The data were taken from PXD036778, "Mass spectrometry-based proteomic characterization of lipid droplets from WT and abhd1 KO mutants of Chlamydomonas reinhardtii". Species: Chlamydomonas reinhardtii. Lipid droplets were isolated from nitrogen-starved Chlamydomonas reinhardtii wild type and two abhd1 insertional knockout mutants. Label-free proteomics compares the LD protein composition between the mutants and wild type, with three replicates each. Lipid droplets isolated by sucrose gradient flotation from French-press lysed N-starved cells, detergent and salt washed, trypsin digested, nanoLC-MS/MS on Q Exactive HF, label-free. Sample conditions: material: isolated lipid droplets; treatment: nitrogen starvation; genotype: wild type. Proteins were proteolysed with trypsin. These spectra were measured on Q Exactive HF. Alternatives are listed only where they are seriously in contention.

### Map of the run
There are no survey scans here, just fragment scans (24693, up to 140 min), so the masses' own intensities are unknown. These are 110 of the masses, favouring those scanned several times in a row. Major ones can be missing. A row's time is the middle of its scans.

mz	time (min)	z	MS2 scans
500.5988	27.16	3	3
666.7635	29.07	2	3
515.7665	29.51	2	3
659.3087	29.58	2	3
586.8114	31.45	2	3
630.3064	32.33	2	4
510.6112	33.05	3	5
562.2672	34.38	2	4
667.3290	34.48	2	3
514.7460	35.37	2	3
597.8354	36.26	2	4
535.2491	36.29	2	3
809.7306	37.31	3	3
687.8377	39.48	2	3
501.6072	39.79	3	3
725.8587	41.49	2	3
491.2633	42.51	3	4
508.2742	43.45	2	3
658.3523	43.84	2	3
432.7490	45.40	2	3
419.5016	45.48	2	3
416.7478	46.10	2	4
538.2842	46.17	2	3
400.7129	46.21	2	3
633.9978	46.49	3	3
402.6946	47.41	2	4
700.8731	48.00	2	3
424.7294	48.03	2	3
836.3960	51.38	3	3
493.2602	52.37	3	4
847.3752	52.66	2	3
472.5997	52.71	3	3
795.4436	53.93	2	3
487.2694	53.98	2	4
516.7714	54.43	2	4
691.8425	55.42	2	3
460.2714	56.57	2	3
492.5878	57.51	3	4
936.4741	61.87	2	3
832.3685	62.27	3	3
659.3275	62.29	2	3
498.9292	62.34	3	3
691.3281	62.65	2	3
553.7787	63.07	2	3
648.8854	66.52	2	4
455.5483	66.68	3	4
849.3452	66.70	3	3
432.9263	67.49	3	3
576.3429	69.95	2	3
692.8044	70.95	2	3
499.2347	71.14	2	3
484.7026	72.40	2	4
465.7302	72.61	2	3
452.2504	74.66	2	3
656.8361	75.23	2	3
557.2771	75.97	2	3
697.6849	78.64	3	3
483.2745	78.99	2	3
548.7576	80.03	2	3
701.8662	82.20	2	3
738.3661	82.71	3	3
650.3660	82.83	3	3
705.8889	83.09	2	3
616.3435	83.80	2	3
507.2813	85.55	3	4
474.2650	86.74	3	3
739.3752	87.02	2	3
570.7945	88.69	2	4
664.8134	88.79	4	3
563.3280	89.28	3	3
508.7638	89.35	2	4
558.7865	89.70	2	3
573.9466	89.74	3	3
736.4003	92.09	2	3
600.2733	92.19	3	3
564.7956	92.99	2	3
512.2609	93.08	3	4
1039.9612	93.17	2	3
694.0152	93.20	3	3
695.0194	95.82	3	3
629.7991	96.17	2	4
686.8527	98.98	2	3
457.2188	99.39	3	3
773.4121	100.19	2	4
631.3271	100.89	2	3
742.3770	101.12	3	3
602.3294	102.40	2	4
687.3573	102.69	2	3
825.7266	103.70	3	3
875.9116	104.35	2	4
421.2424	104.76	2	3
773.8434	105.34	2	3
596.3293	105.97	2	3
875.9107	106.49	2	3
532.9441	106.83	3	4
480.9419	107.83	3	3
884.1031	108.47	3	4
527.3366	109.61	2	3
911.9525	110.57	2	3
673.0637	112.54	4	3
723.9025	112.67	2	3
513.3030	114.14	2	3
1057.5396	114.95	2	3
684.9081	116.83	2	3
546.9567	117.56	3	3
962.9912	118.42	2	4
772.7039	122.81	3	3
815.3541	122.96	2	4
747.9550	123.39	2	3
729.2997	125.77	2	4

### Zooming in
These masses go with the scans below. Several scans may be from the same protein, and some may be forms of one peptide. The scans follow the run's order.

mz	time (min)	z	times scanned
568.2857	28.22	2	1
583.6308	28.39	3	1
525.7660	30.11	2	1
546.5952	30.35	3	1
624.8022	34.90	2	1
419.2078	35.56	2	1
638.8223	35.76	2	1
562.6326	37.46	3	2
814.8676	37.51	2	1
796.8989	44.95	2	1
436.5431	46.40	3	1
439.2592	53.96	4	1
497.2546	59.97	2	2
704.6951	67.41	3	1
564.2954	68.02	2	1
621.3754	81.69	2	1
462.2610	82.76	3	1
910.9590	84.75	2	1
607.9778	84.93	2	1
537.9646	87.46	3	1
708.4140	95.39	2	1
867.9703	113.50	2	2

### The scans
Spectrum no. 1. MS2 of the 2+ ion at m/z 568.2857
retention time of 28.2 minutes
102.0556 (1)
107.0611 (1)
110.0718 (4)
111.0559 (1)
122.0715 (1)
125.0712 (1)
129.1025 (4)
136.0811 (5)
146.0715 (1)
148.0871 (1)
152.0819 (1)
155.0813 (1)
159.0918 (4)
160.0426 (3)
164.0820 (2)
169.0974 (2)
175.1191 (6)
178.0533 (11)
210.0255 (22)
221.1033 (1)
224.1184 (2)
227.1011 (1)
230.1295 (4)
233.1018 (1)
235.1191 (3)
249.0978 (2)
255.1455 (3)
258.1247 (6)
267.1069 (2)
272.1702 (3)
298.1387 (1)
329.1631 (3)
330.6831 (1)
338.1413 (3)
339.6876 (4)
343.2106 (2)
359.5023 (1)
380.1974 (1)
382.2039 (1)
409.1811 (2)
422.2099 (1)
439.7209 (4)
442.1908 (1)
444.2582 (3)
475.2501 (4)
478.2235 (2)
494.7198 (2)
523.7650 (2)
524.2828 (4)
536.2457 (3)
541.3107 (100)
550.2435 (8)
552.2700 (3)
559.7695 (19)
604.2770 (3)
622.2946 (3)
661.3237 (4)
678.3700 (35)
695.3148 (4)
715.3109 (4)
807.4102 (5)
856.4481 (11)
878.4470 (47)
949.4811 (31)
Putative IDs:
1) WAAEHPTAPR, high
Source protein: Cytochrome c oxidase subunit (COX90, Q8LK22)
Matched peaks:
541.3107 → y5
878.4470 → y8
678.3700 → y6
949.4811 → y9
559.7695 → prec-17^2
175.1191 → y1
258.1247 → b2
807.4102 → y7
230.1295 → a2
475.2501 → y9^2
110.0718 → immonium H
159.0918 → immonium W
339.6876 → y6^2
524.2828 → y5-17
439.7209 → y8^2
255.1455 → y2-17
444.2582 → y4
329.1631 → b3
235.1191 → internal HP
272.1702 → y2
409.1811 → internal AAEH
169.0974 → internal AP
343.2106 → y3
330.6831 → y6-18^2
298.1387 → b5^2
102.0556 → immonium E

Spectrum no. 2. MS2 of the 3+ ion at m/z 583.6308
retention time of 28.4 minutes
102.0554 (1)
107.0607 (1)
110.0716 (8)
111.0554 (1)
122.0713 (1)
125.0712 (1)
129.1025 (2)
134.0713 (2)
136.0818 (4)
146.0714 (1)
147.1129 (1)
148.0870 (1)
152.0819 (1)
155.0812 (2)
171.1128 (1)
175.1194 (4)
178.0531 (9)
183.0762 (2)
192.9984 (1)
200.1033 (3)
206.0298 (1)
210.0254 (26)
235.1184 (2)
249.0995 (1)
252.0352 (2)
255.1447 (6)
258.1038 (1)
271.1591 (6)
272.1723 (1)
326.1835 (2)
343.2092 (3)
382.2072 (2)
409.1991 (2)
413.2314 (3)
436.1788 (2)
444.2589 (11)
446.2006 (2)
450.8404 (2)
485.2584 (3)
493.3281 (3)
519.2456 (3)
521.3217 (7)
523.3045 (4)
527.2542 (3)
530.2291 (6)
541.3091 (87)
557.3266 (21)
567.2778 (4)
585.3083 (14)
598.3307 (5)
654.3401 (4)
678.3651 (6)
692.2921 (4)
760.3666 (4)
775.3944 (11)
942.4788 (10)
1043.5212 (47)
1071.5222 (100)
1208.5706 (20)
Relative to scan 1, the neutral mass is about 613.31 Da heavier. Shared peaks include scan 1's y1, y2, y3, y4, y5 and y6. Moved by the same mass: scan 1's b3 to 942.4788 (b8 here).
Putative IDs:
1) AQIERW(+15.99)AAEHPTAPR, medium
Source protein: Cytochrome c oxidase subunit (COX90, Q8LK22), if the peptide is right
Matched peaks:
1071.5222 → b9
541.3091 → y5
1043.5212 → a9
1208.5706 → b10
775.3944 → y13^2
444.2589 → y4
942.4788 → b8
110.0716 → immonium H
255.1447 → y2-17
271.1591 → y5^2
678.3651 → y6
598.3307 → b5
567.2778 → y10-18^2
175.1194 → y1
654.3401 → y11^2
523.3045 → y5-18
200.1033 → b2
343.2092 → y3
527.2542 → b9-18^2
235.1184 → internal HP
326.1835 → y3-17
183.0762 → b2-17
272.1723 → y2
102.0554 → immonium E

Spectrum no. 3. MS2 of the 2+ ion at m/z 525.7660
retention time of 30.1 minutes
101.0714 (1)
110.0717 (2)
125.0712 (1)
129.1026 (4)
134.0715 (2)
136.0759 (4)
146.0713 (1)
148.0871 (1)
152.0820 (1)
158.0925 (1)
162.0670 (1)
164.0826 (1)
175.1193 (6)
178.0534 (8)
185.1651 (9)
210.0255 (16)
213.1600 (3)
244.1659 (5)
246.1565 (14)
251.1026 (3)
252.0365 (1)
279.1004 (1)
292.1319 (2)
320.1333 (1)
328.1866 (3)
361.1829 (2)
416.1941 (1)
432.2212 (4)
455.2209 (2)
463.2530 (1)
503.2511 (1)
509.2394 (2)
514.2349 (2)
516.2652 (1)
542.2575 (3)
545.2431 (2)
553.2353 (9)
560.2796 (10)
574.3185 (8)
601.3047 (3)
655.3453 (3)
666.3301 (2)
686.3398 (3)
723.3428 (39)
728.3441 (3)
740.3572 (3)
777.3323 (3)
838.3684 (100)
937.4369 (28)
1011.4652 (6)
Putative IDs:
1) IVDYQADAR, high
Source protein: SURF1-like protein (CHLRE_16g664700v5, A8JF96)
Matched peaks:
838.3684 → y7
723.3428 → y6
937.4369 → y8
246.1565 → y2
560.2796 → y5
185.1651 → a2
175.1193 → y1
136.0759 → immonium Y
432.2212 → y4
601.3047 → b5-18
213.1600 → b2
328.1866 → b3
251.1026 → internal DY-28
361.1829 → y3
292.1319 → internal YQ
279.1004 → internal DY
158.0925 → y1-17
101.0714 → immonium Q

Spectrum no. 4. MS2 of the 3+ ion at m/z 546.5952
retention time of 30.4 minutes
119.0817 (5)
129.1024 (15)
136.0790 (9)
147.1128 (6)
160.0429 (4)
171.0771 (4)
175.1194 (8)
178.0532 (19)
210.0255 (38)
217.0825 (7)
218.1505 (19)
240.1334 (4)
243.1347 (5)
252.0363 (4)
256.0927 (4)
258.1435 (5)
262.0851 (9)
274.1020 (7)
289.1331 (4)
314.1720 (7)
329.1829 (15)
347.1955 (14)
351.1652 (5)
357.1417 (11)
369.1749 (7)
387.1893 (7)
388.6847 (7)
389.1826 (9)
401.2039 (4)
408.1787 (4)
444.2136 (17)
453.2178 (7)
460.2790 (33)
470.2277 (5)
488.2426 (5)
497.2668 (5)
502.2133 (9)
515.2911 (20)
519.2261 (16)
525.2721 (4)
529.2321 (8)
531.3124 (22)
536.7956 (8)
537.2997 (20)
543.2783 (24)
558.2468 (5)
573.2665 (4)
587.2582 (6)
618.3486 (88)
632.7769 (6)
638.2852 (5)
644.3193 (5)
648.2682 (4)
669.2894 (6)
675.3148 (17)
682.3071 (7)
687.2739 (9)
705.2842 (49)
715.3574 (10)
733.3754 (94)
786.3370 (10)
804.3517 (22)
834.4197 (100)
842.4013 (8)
Putative IDs:
1) TC(+57.02)KEEGVTDSALEAK, high
Source protein: Peroxisomal biogenesis factor 11 (CHLRE_12g540500v5, A0A2K3D6X8)
Matched peaks:
834.4197 → y8
733.3754 → y7
618.3486 → y6
705.2842 → b6
460.2790 → y4
531.3124 → y5
804.3517 → b7
218.1505 → y2
444.2136 → internal KEEG
519.2261 → b4
329.1829 → y3-18
129.1024 → y1-18
347.1955 → y3
786.3370 → b7-18
715.3574 → y7-18
502.2133 → b9-17^2
687.2739 → b6-18
262.0851 → b2
387.1893 → internal KEE
369.1749 → internal KEE-18
314.1720 → internal ALE
217.0825 → internal TD
274.1020 → internal DSA
147.1128 → y1
243.1347 → internal LE
258.1435 → internal KE
289.1331 → internal C(+57.02)K
648.2682 → b5
256.0927 → internal DSA-18
240.1334 → internal KE-18
401.2039 → internal SALE

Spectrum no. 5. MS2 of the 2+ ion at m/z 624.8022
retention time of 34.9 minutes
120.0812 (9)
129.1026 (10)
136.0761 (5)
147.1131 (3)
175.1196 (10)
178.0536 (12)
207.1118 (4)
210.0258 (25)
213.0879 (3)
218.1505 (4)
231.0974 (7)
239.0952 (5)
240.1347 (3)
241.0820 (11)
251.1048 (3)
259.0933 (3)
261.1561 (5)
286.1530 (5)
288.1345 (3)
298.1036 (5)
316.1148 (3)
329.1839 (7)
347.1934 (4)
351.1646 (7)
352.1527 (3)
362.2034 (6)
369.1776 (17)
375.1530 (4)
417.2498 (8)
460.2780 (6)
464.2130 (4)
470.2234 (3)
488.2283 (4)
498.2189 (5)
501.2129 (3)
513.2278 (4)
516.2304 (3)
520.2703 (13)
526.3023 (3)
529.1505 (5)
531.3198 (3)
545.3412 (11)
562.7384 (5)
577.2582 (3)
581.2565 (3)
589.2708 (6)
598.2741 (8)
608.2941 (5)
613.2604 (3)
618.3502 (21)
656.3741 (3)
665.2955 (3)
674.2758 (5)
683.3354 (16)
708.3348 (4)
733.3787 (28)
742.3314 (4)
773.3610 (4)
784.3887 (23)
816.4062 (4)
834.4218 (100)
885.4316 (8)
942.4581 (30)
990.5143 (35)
Compared with scan 4, the neutral mass is about 389.17 Da lighter. Shared peaks include scan 4's y1, y2, y3, y4, y5, y6, y7 and y8. Moved by the same mass: scan 4's b5 to 259.0933 (b2 here), b6 to 316.1148 (b3 here).
Putative IDs:
1) EEGVTDSALEAK, high
Source protein: Peroxisomal biogenesis factor 11 (CHLRE_12g540500v5, A0A2K3D6X8)
Matched peaks:
834.4218 → y8
990.5143 → y10
733.3787 → y7
618.3502 → y6
241.0820 → b2-18
129.1026 → y1-18
231.0974 → a2
329.1839 → y3-18
460.2780 → y4
498.2189 → b5-18
298.1036 → b3-18
347.1934 → y3
218.1505 → y2
816.4062 → y8-18
375.1530 → internal TDSA
316.1148 → b3
147.1131 → y1
516.2304 → b5
531.3198 → y5
259.0933 → b2
Probable co-eluting peptide: GTFGTTYSATNK (2+), giving y2 261.1561, y3 362.2034, b5 464.2130, y5 520.2703, y6 683.3354, y7 784.3887, y8 885.4316, y9 942.4581

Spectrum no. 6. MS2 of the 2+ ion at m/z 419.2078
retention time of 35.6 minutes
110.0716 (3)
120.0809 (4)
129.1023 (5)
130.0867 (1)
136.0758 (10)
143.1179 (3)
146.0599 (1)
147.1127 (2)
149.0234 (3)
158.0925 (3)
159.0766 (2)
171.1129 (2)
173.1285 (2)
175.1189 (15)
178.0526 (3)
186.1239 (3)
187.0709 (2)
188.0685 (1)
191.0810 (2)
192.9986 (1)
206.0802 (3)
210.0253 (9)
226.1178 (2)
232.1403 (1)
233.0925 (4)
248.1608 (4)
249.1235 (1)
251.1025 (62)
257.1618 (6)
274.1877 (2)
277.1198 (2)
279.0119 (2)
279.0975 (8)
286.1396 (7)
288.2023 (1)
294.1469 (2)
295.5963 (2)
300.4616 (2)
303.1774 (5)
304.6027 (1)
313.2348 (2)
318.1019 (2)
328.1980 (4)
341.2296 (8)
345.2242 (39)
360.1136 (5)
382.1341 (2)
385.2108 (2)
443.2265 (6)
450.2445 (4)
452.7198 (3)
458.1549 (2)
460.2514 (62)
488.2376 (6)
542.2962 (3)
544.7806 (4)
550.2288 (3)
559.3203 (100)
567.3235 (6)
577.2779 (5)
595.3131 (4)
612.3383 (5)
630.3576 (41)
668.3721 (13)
Putative IDs:
1) DYVDAVR, high
Source protein: ADP-ribosylglycohydrolase (CHLRE_11g477950v5, A0A2K3D8I0)
Matched peaks:
559.3203 → y5
460.2514 → y4
251.1025 → a2
345.2242 → y3
175.1189 → y1
136.0758 → immonium Y
279.0975 → b2
286.1396 → internal VDA
257.1618 → y2-17
443.2265 → y4-17
328.1980 → y3-17
158.0925 → y1-17
143.1179 → internal AV-28
542.2962 → y5-17
187.0709 → internal DA
274.1877 → y2
171.1129 → internal AV
385.2108 → internal VDAV
159.0766 → internal DA-28

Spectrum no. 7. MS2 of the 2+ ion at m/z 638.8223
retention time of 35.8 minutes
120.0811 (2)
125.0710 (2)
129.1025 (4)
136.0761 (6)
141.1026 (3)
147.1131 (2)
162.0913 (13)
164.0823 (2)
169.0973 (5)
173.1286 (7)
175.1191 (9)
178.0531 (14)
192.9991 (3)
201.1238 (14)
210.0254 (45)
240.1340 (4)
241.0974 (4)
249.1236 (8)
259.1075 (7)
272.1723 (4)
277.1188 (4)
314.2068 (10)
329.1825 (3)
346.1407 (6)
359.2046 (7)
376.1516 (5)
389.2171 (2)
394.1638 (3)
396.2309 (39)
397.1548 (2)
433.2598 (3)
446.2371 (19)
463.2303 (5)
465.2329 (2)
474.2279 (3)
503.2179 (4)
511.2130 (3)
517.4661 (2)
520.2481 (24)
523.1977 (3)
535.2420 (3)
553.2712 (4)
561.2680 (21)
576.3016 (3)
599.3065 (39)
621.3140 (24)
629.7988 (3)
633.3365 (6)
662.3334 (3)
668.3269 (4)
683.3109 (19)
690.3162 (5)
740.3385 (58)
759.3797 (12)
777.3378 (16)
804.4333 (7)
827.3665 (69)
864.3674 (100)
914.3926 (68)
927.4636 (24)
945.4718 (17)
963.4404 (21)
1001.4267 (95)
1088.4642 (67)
Putative IDs:
1) SLLVSSEN(+0.98)GGGQK, high
Source protein: Uncharacterized protein (CHLRE_02g106300v5, A0A2K3E2N9)
Matched peaks:
864.3674 → y9
561.2680 → y6
963.4404 → y10
446.2371 → y5
777.3378 → y8
201.1238 → b2
314.2068 → b3
173.1286 → a2
690.3162 → y7
129.1025 → y1-18
147.1131 → y1
389.2171 → y4

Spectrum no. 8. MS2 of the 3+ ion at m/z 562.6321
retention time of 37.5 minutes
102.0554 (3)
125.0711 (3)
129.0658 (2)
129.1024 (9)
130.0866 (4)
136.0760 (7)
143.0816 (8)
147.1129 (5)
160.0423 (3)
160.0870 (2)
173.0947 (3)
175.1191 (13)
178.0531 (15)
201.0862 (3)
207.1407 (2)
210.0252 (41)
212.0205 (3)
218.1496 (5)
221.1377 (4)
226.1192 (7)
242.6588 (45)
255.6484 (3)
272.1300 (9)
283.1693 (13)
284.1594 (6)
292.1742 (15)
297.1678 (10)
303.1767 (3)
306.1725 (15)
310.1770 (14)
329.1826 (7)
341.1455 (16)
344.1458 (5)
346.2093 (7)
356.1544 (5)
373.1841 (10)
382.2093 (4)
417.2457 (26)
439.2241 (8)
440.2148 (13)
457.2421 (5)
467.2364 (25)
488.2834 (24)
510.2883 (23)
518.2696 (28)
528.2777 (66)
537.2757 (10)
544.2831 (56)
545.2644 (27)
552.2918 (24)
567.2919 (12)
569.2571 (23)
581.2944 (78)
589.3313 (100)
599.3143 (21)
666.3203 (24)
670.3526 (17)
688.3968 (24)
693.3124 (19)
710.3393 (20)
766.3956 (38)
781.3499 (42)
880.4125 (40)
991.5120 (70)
Putative IDs:
1) AAEAQKAAEGAVTAAQAK, high
Source protein: ADP-ribosylglycohydrolase (CHLRE_11g477950v5, A0A2K3D8I0)
Matched peaks:
589.3313 → y6
417.2457 → y4
488.2834 → y5
688.3968 → y7
599.3143 → b6
670.3526 → b7
129.1024 → y1-18
143.0816 → b2
329.1826 → y3-17
346.2093 → y3
147.1129 → y1
457.2421 → internal EAQK
218.1496 → y2
130.0866 → y1-17
102.0554 → immonium E
125.0711 → b2-18

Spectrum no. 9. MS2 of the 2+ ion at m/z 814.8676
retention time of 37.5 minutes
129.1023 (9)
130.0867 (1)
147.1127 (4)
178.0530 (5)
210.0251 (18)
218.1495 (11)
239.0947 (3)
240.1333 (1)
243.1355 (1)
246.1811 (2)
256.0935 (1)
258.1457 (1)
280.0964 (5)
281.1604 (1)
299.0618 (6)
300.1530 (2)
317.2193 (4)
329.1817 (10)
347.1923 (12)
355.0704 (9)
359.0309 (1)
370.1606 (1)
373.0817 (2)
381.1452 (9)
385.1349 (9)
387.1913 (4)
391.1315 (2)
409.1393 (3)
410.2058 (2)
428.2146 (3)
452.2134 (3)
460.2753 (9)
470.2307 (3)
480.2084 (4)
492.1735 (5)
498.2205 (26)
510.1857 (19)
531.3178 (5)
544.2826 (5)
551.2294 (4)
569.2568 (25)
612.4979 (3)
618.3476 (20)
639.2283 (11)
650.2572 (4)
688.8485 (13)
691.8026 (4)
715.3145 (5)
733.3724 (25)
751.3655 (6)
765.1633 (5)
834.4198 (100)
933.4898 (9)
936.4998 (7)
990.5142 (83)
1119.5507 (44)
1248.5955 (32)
Compared with scan 4, the neutral mass is about 9.04 Da lighter. The peaks in common include that scan's y1, y2, y3, y4, y5, y6, y7 and y8. Moved by the same mass: that scan's b4 to 510.1857, b5 to 639.2283.
Putative IDs:
1) TC(+47.98)KEEGVTDSALEAK, medium
Source protein: Peroxisomal biogenesis factor 11 (CHLRE_12g540500v5, A0A2K3D6X8), if the peptide is right
Matched peaks:
834.4198 → y8
990.5142 → y10
1119.5507 → y11
1248.5955 → y12
733.3724 → y7
618.3476 → y6
510.1857 → b4
688.8485 → y13^2
347.1923 → y3
218.1495 → y2
639.2283 → b5
329.1817 → y3-18
129.1023 → y1-18
933.4898 → y9
460.2753 → y4
381.1452 → b3
531.3178 → y5
492.1735 → b4-18
280.0964 → internal C(+47.98)K
147.1127 → y1
409.1393 → internal C(+47.98)KE
243.1355 → internal LE
240.1333 → internal KE-18
130.0867 → y1-17
258.1457 → internal KE

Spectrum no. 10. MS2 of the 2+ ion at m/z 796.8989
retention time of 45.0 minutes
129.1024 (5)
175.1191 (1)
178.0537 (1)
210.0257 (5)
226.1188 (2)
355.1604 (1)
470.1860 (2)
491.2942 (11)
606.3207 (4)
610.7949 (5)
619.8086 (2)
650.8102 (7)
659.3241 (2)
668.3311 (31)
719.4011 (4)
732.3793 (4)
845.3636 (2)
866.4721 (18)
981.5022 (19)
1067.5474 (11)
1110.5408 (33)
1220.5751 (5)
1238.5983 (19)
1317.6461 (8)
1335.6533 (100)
Putative IDs:
1) (+42.01)-SKPQEDFLDKTSR, high
Source protein: Peroxisomal biogenesis factor 11 (CHLRE_12g540500v5, A0A2K3D6X8)
Matched peaks:
1335.6533 → y11
1110.5408 → y9
668.3311 → y11^2
1238.5983 → y10
981.5022 → y8
866.4721 → y7
491.2942 → y4
1317.6461 → y11-18
610.7949 → y10-18^2
606.3207 → y5
732.3793 → y12^2
719.4011 → y6
659.3241 → y11-18^2
470.1860 → internal PQED
226.1188 → internal PQ
619.8086 → y10^2
355.1604 → b6-18^2
175.1191 → y1

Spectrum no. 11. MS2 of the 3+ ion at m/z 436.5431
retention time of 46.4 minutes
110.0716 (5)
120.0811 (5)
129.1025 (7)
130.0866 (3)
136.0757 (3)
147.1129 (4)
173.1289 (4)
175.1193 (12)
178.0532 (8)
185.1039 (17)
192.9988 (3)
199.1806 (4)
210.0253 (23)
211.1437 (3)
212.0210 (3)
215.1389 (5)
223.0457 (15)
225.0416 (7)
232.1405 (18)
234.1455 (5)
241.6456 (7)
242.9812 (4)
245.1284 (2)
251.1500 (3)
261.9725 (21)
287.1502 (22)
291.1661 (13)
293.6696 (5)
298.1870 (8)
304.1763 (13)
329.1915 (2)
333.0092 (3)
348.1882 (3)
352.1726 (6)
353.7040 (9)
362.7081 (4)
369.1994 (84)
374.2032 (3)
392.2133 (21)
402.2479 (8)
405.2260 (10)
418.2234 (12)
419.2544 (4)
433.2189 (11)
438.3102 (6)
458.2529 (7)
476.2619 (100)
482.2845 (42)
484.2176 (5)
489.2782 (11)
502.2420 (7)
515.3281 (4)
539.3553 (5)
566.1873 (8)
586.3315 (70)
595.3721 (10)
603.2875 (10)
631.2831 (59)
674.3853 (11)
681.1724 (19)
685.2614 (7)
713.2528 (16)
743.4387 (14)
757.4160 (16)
Putative IDs:
1) WTM(+15.99)YDILGHR, fairly high
Source protein: Uncharacterized protein (CHLRE_07g332300v5, A0A2K3DJX6)
Matched peaks:
369.1994 → y3
482.2845 → y4
185.1039 → y3^2
175.1193 → y1
595.3721 → y5
298.1870 → y5^2
502.2420 → y8-17^2
241.6456 → y4^2
352.1726 → y3-17
110.0716 → immonium H
136.0757 → immonium Y

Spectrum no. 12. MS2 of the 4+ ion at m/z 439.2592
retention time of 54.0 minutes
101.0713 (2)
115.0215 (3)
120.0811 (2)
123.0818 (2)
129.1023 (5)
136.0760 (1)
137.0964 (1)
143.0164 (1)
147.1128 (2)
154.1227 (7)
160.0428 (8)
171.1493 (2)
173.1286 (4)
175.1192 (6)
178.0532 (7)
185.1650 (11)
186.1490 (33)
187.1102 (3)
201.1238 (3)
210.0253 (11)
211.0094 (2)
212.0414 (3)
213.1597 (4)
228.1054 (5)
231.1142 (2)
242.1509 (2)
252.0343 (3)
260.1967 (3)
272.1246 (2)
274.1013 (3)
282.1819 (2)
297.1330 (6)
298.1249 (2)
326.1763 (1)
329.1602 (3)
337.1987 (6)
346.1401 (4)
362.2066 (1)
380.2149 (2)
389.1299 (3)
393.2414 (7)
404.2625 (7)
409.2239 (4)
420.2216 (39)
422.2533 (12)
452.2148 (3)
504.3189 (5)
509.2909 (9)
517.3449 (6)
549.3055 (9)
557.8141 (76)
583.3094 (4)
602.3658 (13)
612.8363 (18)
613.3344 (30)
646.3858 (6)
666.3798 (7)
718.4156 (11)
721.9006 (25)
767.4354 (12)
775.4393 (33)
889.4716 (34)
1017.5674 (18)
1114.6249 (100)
Putative IDs:
1) LVVSLQPKDQELTKR, high
Source protein: Peroxisomal biogenesis factor 11 (CHLRE_12g540500v5, A0A2K3D6X8)
Matched peaks:
1114.6249 → y9
557.8141 → y9^2
889.4716 → y7
613.3344 → y10-17^2
721.9006 → y12^2
612.8363 → y10-18^2
1017.5674 → y8
185.1650 → a2
509.2909 → y8^2
549.3055 → y9-17^2
404.2625 → y3
175.1192 → y1
517.3449 → y4
646.3858 → y5
173.1286 → internal SL-28
213.1597 → b2
201.1238 → internal SL
242.1509 → internal LQ
101.0713 → immonium Q
Probable co-eluting peptide: TGDVMILK (2+), giving y1 147.1128, y2 260.1967, b3 274.1013, y4 504.3189, y6 718.4156, y7 775.4393

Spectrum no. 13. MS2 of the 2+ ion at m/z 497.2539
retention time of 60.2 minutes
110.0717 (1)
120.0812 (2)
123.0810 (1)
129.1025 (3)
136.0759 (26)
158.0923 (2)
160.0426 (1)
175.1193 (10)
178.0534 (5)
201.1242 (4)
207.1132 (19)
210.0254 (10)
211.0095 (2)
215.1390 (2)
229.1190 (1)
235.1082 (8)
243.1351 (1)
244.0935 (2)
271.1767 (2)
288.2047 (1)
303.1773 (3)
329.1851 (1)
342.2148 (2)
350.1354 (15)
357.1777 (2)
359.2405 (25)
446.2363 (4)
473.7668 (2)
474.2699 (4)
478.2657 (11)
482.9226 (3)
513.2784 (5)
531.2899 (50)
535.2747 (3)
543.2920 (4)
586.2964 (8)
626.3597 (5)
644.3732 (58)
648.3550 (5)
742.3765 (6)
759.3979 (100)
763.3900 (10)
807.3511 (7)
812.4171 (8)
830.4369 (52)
Putative IDs:
1) YADIGDALR, high
Source protein: Uncharacterized protein (CHLRE_05g233305v5, A0A2K3DRU1)
Matched peaks:
759.3979 → y7
644.3732 → y6
830.4369 → y8
531.2899 → y5
136.0759 → immonium Y
359.2405 → y3
207.1132 → a2
350.1354 → b3
175.1193 → y1
235.1082 → b2
742.3765 → y7-17
513.2784 → y5-18
626.3597 → y6-18
201.1242 → internal DI-28
474.2699 → y4
357.1777 → internal ADIG
271.1767 → y2-17
342.2148 → y3-17
244.0935 → internal GDA
158.0923 → y1-17
288.2047 → y2
229.1190 → internal DI

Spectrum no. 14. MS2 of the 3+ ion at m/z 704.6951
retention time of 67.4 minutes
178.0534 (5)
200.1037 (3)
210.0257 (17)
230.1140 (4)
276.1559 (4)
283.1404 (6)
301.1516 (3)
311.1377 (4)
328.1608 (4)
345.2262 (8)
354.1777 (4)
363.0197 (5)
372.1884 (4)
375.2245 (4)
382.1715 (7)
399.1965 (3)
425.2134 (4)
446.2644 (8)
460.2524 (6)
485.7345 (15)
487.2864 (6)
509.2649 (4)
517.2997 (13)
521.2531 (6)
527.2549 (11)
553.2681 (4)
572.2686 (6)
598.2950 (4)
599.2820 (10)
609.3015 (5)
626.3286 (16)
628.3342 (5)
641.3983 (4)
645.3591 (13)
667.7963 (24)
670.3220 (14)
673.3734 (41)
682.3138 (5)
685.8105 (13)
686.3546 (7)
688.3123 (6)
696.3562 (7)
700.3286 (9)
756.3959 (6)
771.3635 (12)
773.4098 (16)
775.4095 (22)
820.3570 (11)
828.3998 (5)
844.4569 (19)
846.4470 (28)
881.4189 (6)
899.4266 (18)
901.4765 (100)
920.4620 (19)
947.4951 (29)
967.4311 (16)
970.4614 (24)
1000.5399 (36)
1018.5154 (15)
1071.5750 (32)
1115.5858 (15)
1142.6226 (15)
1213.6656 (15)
Putative IDs:
1) AASAAAEQAQAAAVGAQQAAVEK, high
Source protein: ADP-ribosylglycohydrolase (CHLRE_11g477950v5, A0A2K3D8I0)
Matched peaks:
901.4765 → y9
1000.5399 → y10
1071.5750 → y11
970.4614 → b11
844.4569 → y8
899.4266 → b10
773.4098 → y7
1213.6656 → y13
1142.6226 → y12
645.3591 → y6
517.2997 → y5
771.3635 → b9
700.3286 → b8
446.2644 → y4
756.3959 → y7-17
881.4189 → b10-18
283.1404 → b4-18
572.2686 → b7
682.3138 → b8-18
628.3342 → y6-17
328.1608 → internal QAQ
276.1559 → y2
372.1884 → b5
354.1777 → b5-18
375.2245 → y3
425.2134 → b6-18
230.1140 → b3
301.1516 → b4
200.1037 → internal QA
399.1965 → internal QAQA

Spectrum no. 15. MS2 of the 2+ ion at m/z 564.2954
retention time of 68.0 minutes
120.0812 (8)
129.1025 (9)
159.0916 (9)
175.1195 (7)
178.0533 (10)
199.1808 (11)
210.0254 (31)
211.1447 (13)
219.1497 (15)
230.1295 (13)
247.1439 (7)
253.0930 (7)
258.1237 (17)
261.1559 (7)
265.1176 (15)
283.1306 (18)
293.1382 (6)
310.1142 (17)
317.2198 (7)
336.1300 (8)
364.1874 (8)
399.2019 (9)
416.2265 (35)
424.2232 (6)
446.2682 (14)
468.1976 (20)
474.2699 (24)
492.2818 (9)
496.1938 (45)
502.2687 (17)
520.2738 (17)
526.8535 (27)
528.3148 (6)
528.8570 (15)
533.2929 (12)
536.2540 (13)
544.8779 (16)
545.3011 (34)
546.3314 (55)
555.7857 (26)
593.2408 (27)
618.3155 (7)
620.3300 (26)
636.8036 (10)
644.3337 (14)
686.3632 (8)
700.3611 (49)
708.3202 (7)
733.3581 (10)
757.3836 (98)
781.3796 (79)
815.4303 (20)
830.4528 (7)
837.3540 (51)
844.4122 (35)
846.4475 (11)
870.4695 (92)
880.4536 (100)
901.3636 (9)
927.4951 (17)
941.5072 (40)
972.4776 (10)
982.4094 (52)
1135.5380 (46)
Putative IDs:
1) WALGPEGGVGGK, high
Source protein: ADP-ribosylglycohydrolase (CHLRE_11g477950v5, A0A2K3D8I0)
Matched peaks:
757.3836 → y9
870.4695 → y10
700.3611 → y8
941.5072 → y11
555.7857 → prec-17^2
474.2699 → y6
258.1237 → b2
230.1295 → a2
159.0916 → immonium W
129.1025 → y1-18
261.1559 → y3
Probable co-eluting peptide: DHGWPISDC(+57.02)SSEGLK (3+), giving b2 253.0930, b3 310.1142, y3 317.2198, b4 496.1938, y5 533.2929, y9 982.4094

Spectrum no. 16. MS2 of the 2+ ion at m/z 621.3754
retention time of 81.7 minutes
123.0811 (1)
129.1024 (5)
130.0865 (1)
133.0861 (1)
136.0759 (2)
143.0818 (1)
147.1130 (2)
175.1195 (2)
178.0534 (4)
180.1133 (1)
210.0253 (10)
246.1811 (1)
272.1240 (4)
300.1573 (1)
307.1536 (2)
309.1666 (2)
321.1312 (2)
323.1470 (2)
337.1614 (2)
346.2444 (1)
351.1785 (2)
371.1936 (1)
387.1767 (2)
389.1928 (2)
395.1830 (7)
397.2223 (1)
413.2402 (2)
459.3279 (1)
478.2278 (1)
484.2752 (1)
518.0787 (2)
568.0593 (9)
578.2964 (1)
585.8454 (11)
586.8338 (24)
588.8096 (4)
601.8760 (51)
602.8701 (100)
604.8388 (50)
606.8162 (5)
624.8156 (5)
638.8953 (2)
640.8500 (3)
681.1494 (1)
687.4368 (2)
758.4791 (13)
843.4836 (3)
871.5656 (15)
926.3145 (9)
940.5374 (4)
Putative IDs:
1) AAEVLAEVLAKK, fairly high
Source protein: ADP-ribosylglycohydrolase (CHLRE_11g477950v5, A0A2K3D8I0)
Matched peaks:
871.5656 → y8
758.4791 → y7
129.1024 → y1-18
272.1240 → b3
147.1130 → y1
687.4368 → y6
130.0865 → y1-17
484.2752 → b5
143.0818 → b2
346.2444 → y3
371.1936 → b4
459.3279 → y4

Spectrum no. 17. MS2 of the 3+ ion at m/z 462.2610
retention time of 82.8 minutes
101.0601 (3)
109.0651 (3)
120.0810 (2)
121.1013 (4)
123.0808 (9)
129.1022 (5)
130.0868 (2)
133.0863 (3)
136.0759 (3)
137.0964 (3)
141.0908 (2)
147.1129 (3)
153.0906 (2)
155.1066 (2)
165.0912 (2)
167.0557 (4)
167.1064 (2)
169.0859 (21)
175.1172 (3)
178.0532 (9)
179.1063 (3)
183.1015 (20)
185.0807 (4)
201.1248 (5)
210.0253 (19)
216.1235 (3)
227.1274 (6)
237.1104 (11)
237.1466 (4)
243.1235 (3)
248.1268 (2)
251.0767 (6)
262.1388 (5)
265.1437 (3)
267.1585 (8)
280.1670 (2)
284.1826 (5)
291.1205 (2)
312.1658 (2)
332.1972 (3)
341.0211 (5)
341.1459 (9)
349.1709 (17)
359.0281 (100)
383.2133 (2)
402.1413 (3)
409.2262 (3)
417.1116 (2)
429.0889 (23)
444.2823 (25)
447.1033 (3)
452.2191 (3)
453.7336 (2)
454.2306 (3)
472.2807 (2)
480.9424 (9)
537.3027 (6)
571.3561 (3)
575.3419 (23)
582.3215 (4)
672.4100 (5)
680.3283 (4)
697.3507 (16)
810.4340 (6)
Putative IDs:
1) DLKPENILLSDK, fairly high
Source protein: Calcium-dependent protein kinase (CHLRE_13g571700v5, A8HSJ3)
Matched peaks:
575.3419 → y5
349.1709 → y3
697.3507 → b6
810.4340 → b7
129.1022 → y1-18
201.1248 → a2
262.1388 → y2
680.3283 → b6-17
147.1129 → y1
130.0868 → y1-17

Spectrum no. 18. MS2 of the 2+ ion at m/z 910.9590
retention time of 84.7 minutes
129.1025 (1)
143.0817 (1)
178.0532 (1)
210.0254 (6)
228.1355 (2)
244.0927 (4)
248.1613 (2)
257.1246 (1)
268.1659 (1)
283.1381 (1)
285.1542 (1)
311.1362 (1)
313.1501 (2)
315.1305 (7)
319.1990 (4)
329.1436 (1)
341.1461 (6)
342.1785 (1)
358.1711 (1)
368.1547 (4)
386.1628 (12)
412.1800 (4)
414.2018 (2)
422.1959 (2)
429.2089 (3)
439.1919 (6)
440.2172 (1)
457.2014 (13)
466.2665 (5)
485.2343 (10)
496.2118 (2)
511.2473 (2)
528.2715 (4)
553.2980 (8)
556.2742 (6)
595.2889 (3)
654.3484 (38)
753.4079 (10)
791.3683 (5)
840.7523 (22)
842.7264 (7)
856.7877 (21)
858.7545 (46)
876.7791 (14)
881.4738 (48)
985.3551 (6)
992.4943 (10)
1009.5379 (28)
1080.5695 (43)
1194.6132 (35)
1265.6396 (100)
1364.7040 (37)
Putative IDs:
1) AAADGAVANAQGAVTSFATK, high
Source protein: ADP-ribosylglycohydrolase (CHLRE_11g477950v5, A0A2K3D8I0)
Matched peaks:
1265.6396 → y13
881.4738 → y9
1080.5695 → y11
654.3484 → y6
1364.7040 → y14
1194.6132 → y12
1009.5379 → y10
457.2014 → b6
386.1628 → b5
992.4943 → y10-17
753.4079 → y7
553.2980 → y5
315.1305 → internal AADG
439.1919 → b6-18
556.2742 → b7
466.2665 → y4
244.0927 → internal ADG
319.1990 → y3
368.1547 → b5-18
429.2089 → a6
228.1355 → internal GAV
248.1613 → y2
143.0817 → b2
311.1362 → b4-18
129.1025 → y1-18
285.1542 → internal VAN
358.1711 → a5
257.1246 → internal ANA
329.1436 → b4

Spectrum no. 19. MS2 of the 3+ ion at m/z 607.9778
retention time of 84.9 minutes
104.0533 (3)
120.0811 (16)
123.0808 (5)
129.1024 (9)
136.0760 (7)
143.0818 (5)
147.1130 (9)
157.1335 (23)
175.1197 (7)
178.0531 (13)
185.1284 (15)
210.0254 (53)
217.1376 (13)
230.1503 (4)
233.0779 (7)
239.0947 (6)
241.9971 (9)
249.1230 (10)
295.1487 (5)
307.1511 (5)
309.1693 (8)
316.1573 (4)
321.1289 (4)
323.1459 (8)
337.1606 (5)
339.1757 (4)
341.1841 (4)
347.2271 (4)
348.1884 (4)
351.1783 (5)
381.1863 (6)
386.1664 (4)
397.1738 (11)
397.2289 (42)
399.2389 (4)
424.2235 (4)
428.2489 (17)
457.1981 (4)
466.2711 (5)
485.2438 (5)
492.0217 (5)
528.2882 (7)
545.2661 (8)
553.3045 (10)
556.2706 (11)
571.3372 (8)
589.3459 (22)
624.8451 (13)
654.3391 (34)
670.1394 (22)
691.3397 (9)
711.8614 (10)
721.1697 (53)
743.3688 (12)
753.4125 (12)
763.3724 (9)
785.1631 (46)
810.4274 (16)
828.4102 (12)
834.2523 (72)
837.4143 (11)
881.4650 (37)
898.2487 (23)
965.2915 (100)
Putative IDs:
1) AAADGAVANAQGAVTSFATK isolated at M+1, high
Source protein: ADP-ribosylglycohydrolase (CHLRE_11g477950v5, A0A2K3D8I0)
Matched peaks:
881.4650 → y9
654.3391 → y6
120.0811 → immonium F
753.4125 → y7
556.2706 → b7
553.3045 → y5
129.1024 → y1-18
147.1130 → y1
466.2711 → y4
143.0818 → b2
386.1664 → b5
457.1981 → b6
230.1503 → y2-18

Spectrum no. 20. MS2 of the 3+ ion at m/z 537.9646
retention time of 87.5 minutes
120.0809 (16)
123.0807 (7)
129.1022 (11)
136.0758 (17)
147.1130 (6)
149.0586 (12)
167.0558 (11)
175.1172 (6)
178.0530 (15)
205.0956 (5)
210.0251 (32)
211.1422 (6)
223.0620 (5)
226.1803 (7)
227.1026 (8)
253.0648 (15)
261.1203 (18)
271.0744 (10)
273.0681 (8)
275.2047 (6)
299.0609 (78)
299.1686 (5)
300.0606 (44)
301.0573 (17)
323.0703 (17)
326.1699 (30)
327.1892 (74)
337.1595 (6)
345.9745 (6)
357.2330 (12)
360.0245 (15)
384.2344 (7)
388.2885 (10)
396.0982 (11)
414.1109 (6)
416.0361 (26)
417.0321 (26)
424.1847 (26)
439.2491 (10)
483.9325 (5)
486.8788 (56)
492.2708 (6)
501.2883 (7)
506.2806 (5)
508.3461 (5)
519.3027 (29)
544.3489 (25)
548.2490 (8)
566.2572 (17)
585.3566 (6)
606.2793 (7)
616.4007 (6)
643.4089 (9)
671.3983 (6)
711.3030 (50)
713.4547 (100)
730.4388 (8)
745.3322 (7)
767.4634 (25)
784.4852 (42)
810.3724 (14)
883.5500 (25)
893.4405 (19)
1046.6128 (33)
Putative IDs:
1) FGTPYYVAPEVLKK, high
Source protein: Calcium-dependent protein kinase (CHLRE_13g571700v5, A8HSJ3)
Matched peaks:
713.4547 → y6
711.3030 → b6-18
784.4852 → y7
1046.6128 → y9
326.1699 → internal PEV
424.1847 → internal PYY
883.5500 → y8
767.4634 → y7-17
566.2572 → b5
136.0758 → immonium Y
120.0809 → immonium F
810.3724 → b7-18
357.2330 → y6^2
129.1022 → y1-18
388.2885 → y3
439.2491 → internal PEVL
548.2490 → b5-18
384.2344 → y7-17^2
147.1130 → y1
275.2047 → y2
616.4007 → y5
205.0956 → b2

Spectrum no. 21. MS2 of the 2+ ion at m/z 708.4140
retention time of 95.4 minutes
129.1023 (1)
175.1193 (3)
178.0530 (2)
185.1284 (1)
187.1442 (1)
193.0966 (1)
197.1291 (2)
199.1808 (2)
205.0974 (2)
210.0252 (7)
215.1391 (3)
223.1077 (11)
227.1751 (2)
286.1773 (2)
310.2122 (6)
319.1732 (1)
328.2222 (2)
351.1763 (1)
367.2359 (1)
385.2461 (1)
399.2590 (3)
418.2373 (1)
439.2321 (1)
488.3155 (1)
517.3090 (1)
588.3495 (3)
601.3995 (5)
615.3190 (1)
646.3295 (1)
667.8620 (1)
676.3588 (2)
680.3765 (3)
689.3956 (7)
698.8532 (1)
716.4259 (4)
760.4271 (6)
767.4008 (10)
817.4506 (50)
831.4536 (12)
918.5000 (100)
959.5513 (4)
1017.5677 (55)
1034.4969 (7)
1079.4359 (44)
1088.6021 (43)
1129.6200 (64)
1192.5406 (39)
Putative IDs:
1) LTIAVTGATGLVGSR, high
Source protein: Uncharacterized protein (CHLRE_05g233305v5, A0A2K3DRU1)
Matched peaks:
918.5000 → y10
1017.5677 → y11
817.4506 → y9
1088.6021 → y12
689.3956 → y7
310.2122 → b3-18
760.4271 → y8
399.2590 → b4
215.1391 → b2
588.3495 → y6
175.1193 → y1
286.1773 → internal TIA
328.2222 → b3
197.1291 → b2-18
319.1732 → y3
187.1442 → a2
185.1284 → internal IA
418.2373 → y4
385.2461 → internal TIAV

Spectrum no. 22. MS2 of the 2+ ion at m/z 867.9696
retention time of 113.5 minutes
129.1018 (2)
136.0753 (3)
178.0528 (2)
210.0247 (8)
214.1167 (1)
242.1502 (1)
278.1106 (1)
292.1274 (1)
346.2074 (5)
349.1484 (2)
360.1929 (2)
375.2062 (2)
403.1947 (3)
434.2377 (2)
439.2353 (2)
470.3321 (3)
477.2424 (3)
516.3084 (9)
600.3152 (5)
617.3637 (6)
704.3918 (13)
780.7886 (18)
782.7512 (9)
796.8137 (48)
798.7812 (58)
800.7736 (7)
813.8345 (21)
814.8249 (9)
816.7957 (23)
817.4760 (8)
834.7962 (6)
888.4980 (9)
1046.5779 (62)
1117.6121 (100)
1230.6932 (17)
Putative IDs:
1) GVGYGALAGTALSTGLGAAK, high
Source protein: Uncharacterized protein (CHLRE_02g143567v5, A0A2K3E4L7)
Matched peaks:
1117.6121 → y13
1046.5779 → y12
1230.6932 → y14
704.3918 → y8
888.4980 → y10
516.3084 → y6
817.4760 → y9
617.3637 → y7
346.2074 → y4
600.3152 → b7-18
136.0753 → immonium Y
349.1484 → internal GYGA
129.1018 → a2
214.1167 → b3
242.1502 → internal GAL
278.1106 → internal GYG
292.1274 → internal YGA

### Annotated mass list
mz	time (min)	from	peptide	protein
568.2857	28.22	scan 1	WAAEHPTAPR	COX90
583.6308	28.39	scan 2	AQIERW(+15.99)AAEHPTAPR (uncertain)	COX90, if the peptide is right
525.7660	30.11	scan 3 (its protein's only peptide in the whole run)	IVDYQADAR	SURF1-like protein (A8JF96) (rests on one peptide)
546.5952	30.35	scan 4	TC(+57.02)KEEGVTDSALEAK	Peroxisomal biogenesis factor 11 (A0A2K3D6X8)
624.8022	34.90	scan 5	EEGVTDSALEAK	Peroxisomal biogenesis factor 11 (A0A2K3D6X8)
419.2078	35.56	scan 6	DYVDAVR	ADP-ribosylglycohydrolase (A0A2K3D8I0)
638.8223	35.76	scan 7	SLLVSSEN(+0.98)GGGQK	Uncharacterized protein (A0A2K3E2N9)
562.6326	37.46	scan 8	AAEAQKAAEGAVTAAQAK	ADP-ribosylglycohydrolase (A0A2K3D8I0)
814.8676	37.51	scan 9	TC(+47.98)KEEGVTDSALEAK (uncertain)	Peroxisomal biogenesis factor 11 (A0A2K3D6X8), if the peptide is right
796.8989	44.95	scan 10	(+42.01)-SKPQEDFLDKTSR	Peroxisomal biogenesis factor 11 (A0A2K3D6X8)
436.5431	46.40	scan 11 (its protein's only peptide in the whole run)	WTM(+15.99)YDILGHR	Uncharacterized protein (A0A2K3DJX6) (rests on one peptide)
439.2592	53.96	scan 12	LVVSLQPKDQELTKR	Peroxisomal biogenesis factor 11 (A0A2K3D6X8)
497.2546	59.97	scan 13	YADIGDALR	Uncharacterized protein (A0A2K3DRU1)
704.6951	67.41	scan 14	AASAAAEQAQAAAVGAQQAAVEK	ADP-ribosylglycohydrolase (A0A2K3D8I0)
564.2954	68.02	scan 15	WALGPEGGVGGK	ADP-ribosylglycohydrolase (A0A2K3D8I0)
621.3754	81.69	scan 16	AAEVLAEVLAKK	ADP-ribosylglycohydrolase (A0A2K3D8I0)
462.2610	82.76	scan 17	DLKPENILLSDK	Calcium-dependent protein kinase (A8HSJ3)
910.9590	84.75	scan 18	AAADGAVANAQGAVTSFATK	ADP-ribosylglycohydrolase (A0A2K3D8I0)
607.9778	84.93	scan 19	AAADGAVANAQGAVTSFATK isolated at M+1	ADP-ribosylglycohydrolase (A0A2K3D8I0)
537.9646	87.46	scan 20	FGTPYYVAPEVLKK	Calcium-dependent protein kinase (A8HSJ3)
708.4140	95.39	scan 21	LTIAVTGATGLVGSR	Uncharacterized protein (A0A2K3DRU1)
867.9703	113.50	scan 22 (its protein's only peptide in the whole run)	GVGYGALAGTALSTGLGAAK	Uncharacterized protein (A0A2K3E4L7) (rests on one peptide)

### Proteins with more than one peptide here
- Scans 4, 5, 10 and 12: 4 peptides of Peroxisomal biogenesis factor 11 (CHLRE_12g540500v5, A0A2K3D6X8). These scans cover residues 2-14, 35-49 and 162-176 of its 237 residues. Scan 9 may belong here too.
- Scans 6, 8, 14, 15, 16, 18 and 19: 6 peptides of ADP-ribosylglycohydrolase (CHLRE_11g477950v5, A0A2K3D8I0). These scans cover residues 210-233, 275-281, 493-510, 575-597 and 661-680 of its 1011 residues.
- Scans 13 and 21: 2 peptides of Uncharacterized protein (CHLRE_05g233305v5, A0A2K3DRU1). These scans cover residues 88-102 and 375-383 of its 390 residues.
- Scans 17 and 20: 2 peptides of Calcium-dependent protein kinase (CHLRE_13g571700v5, A8HSJ3). These scans cover residues 190-201 and 228-241 of its 504 residues.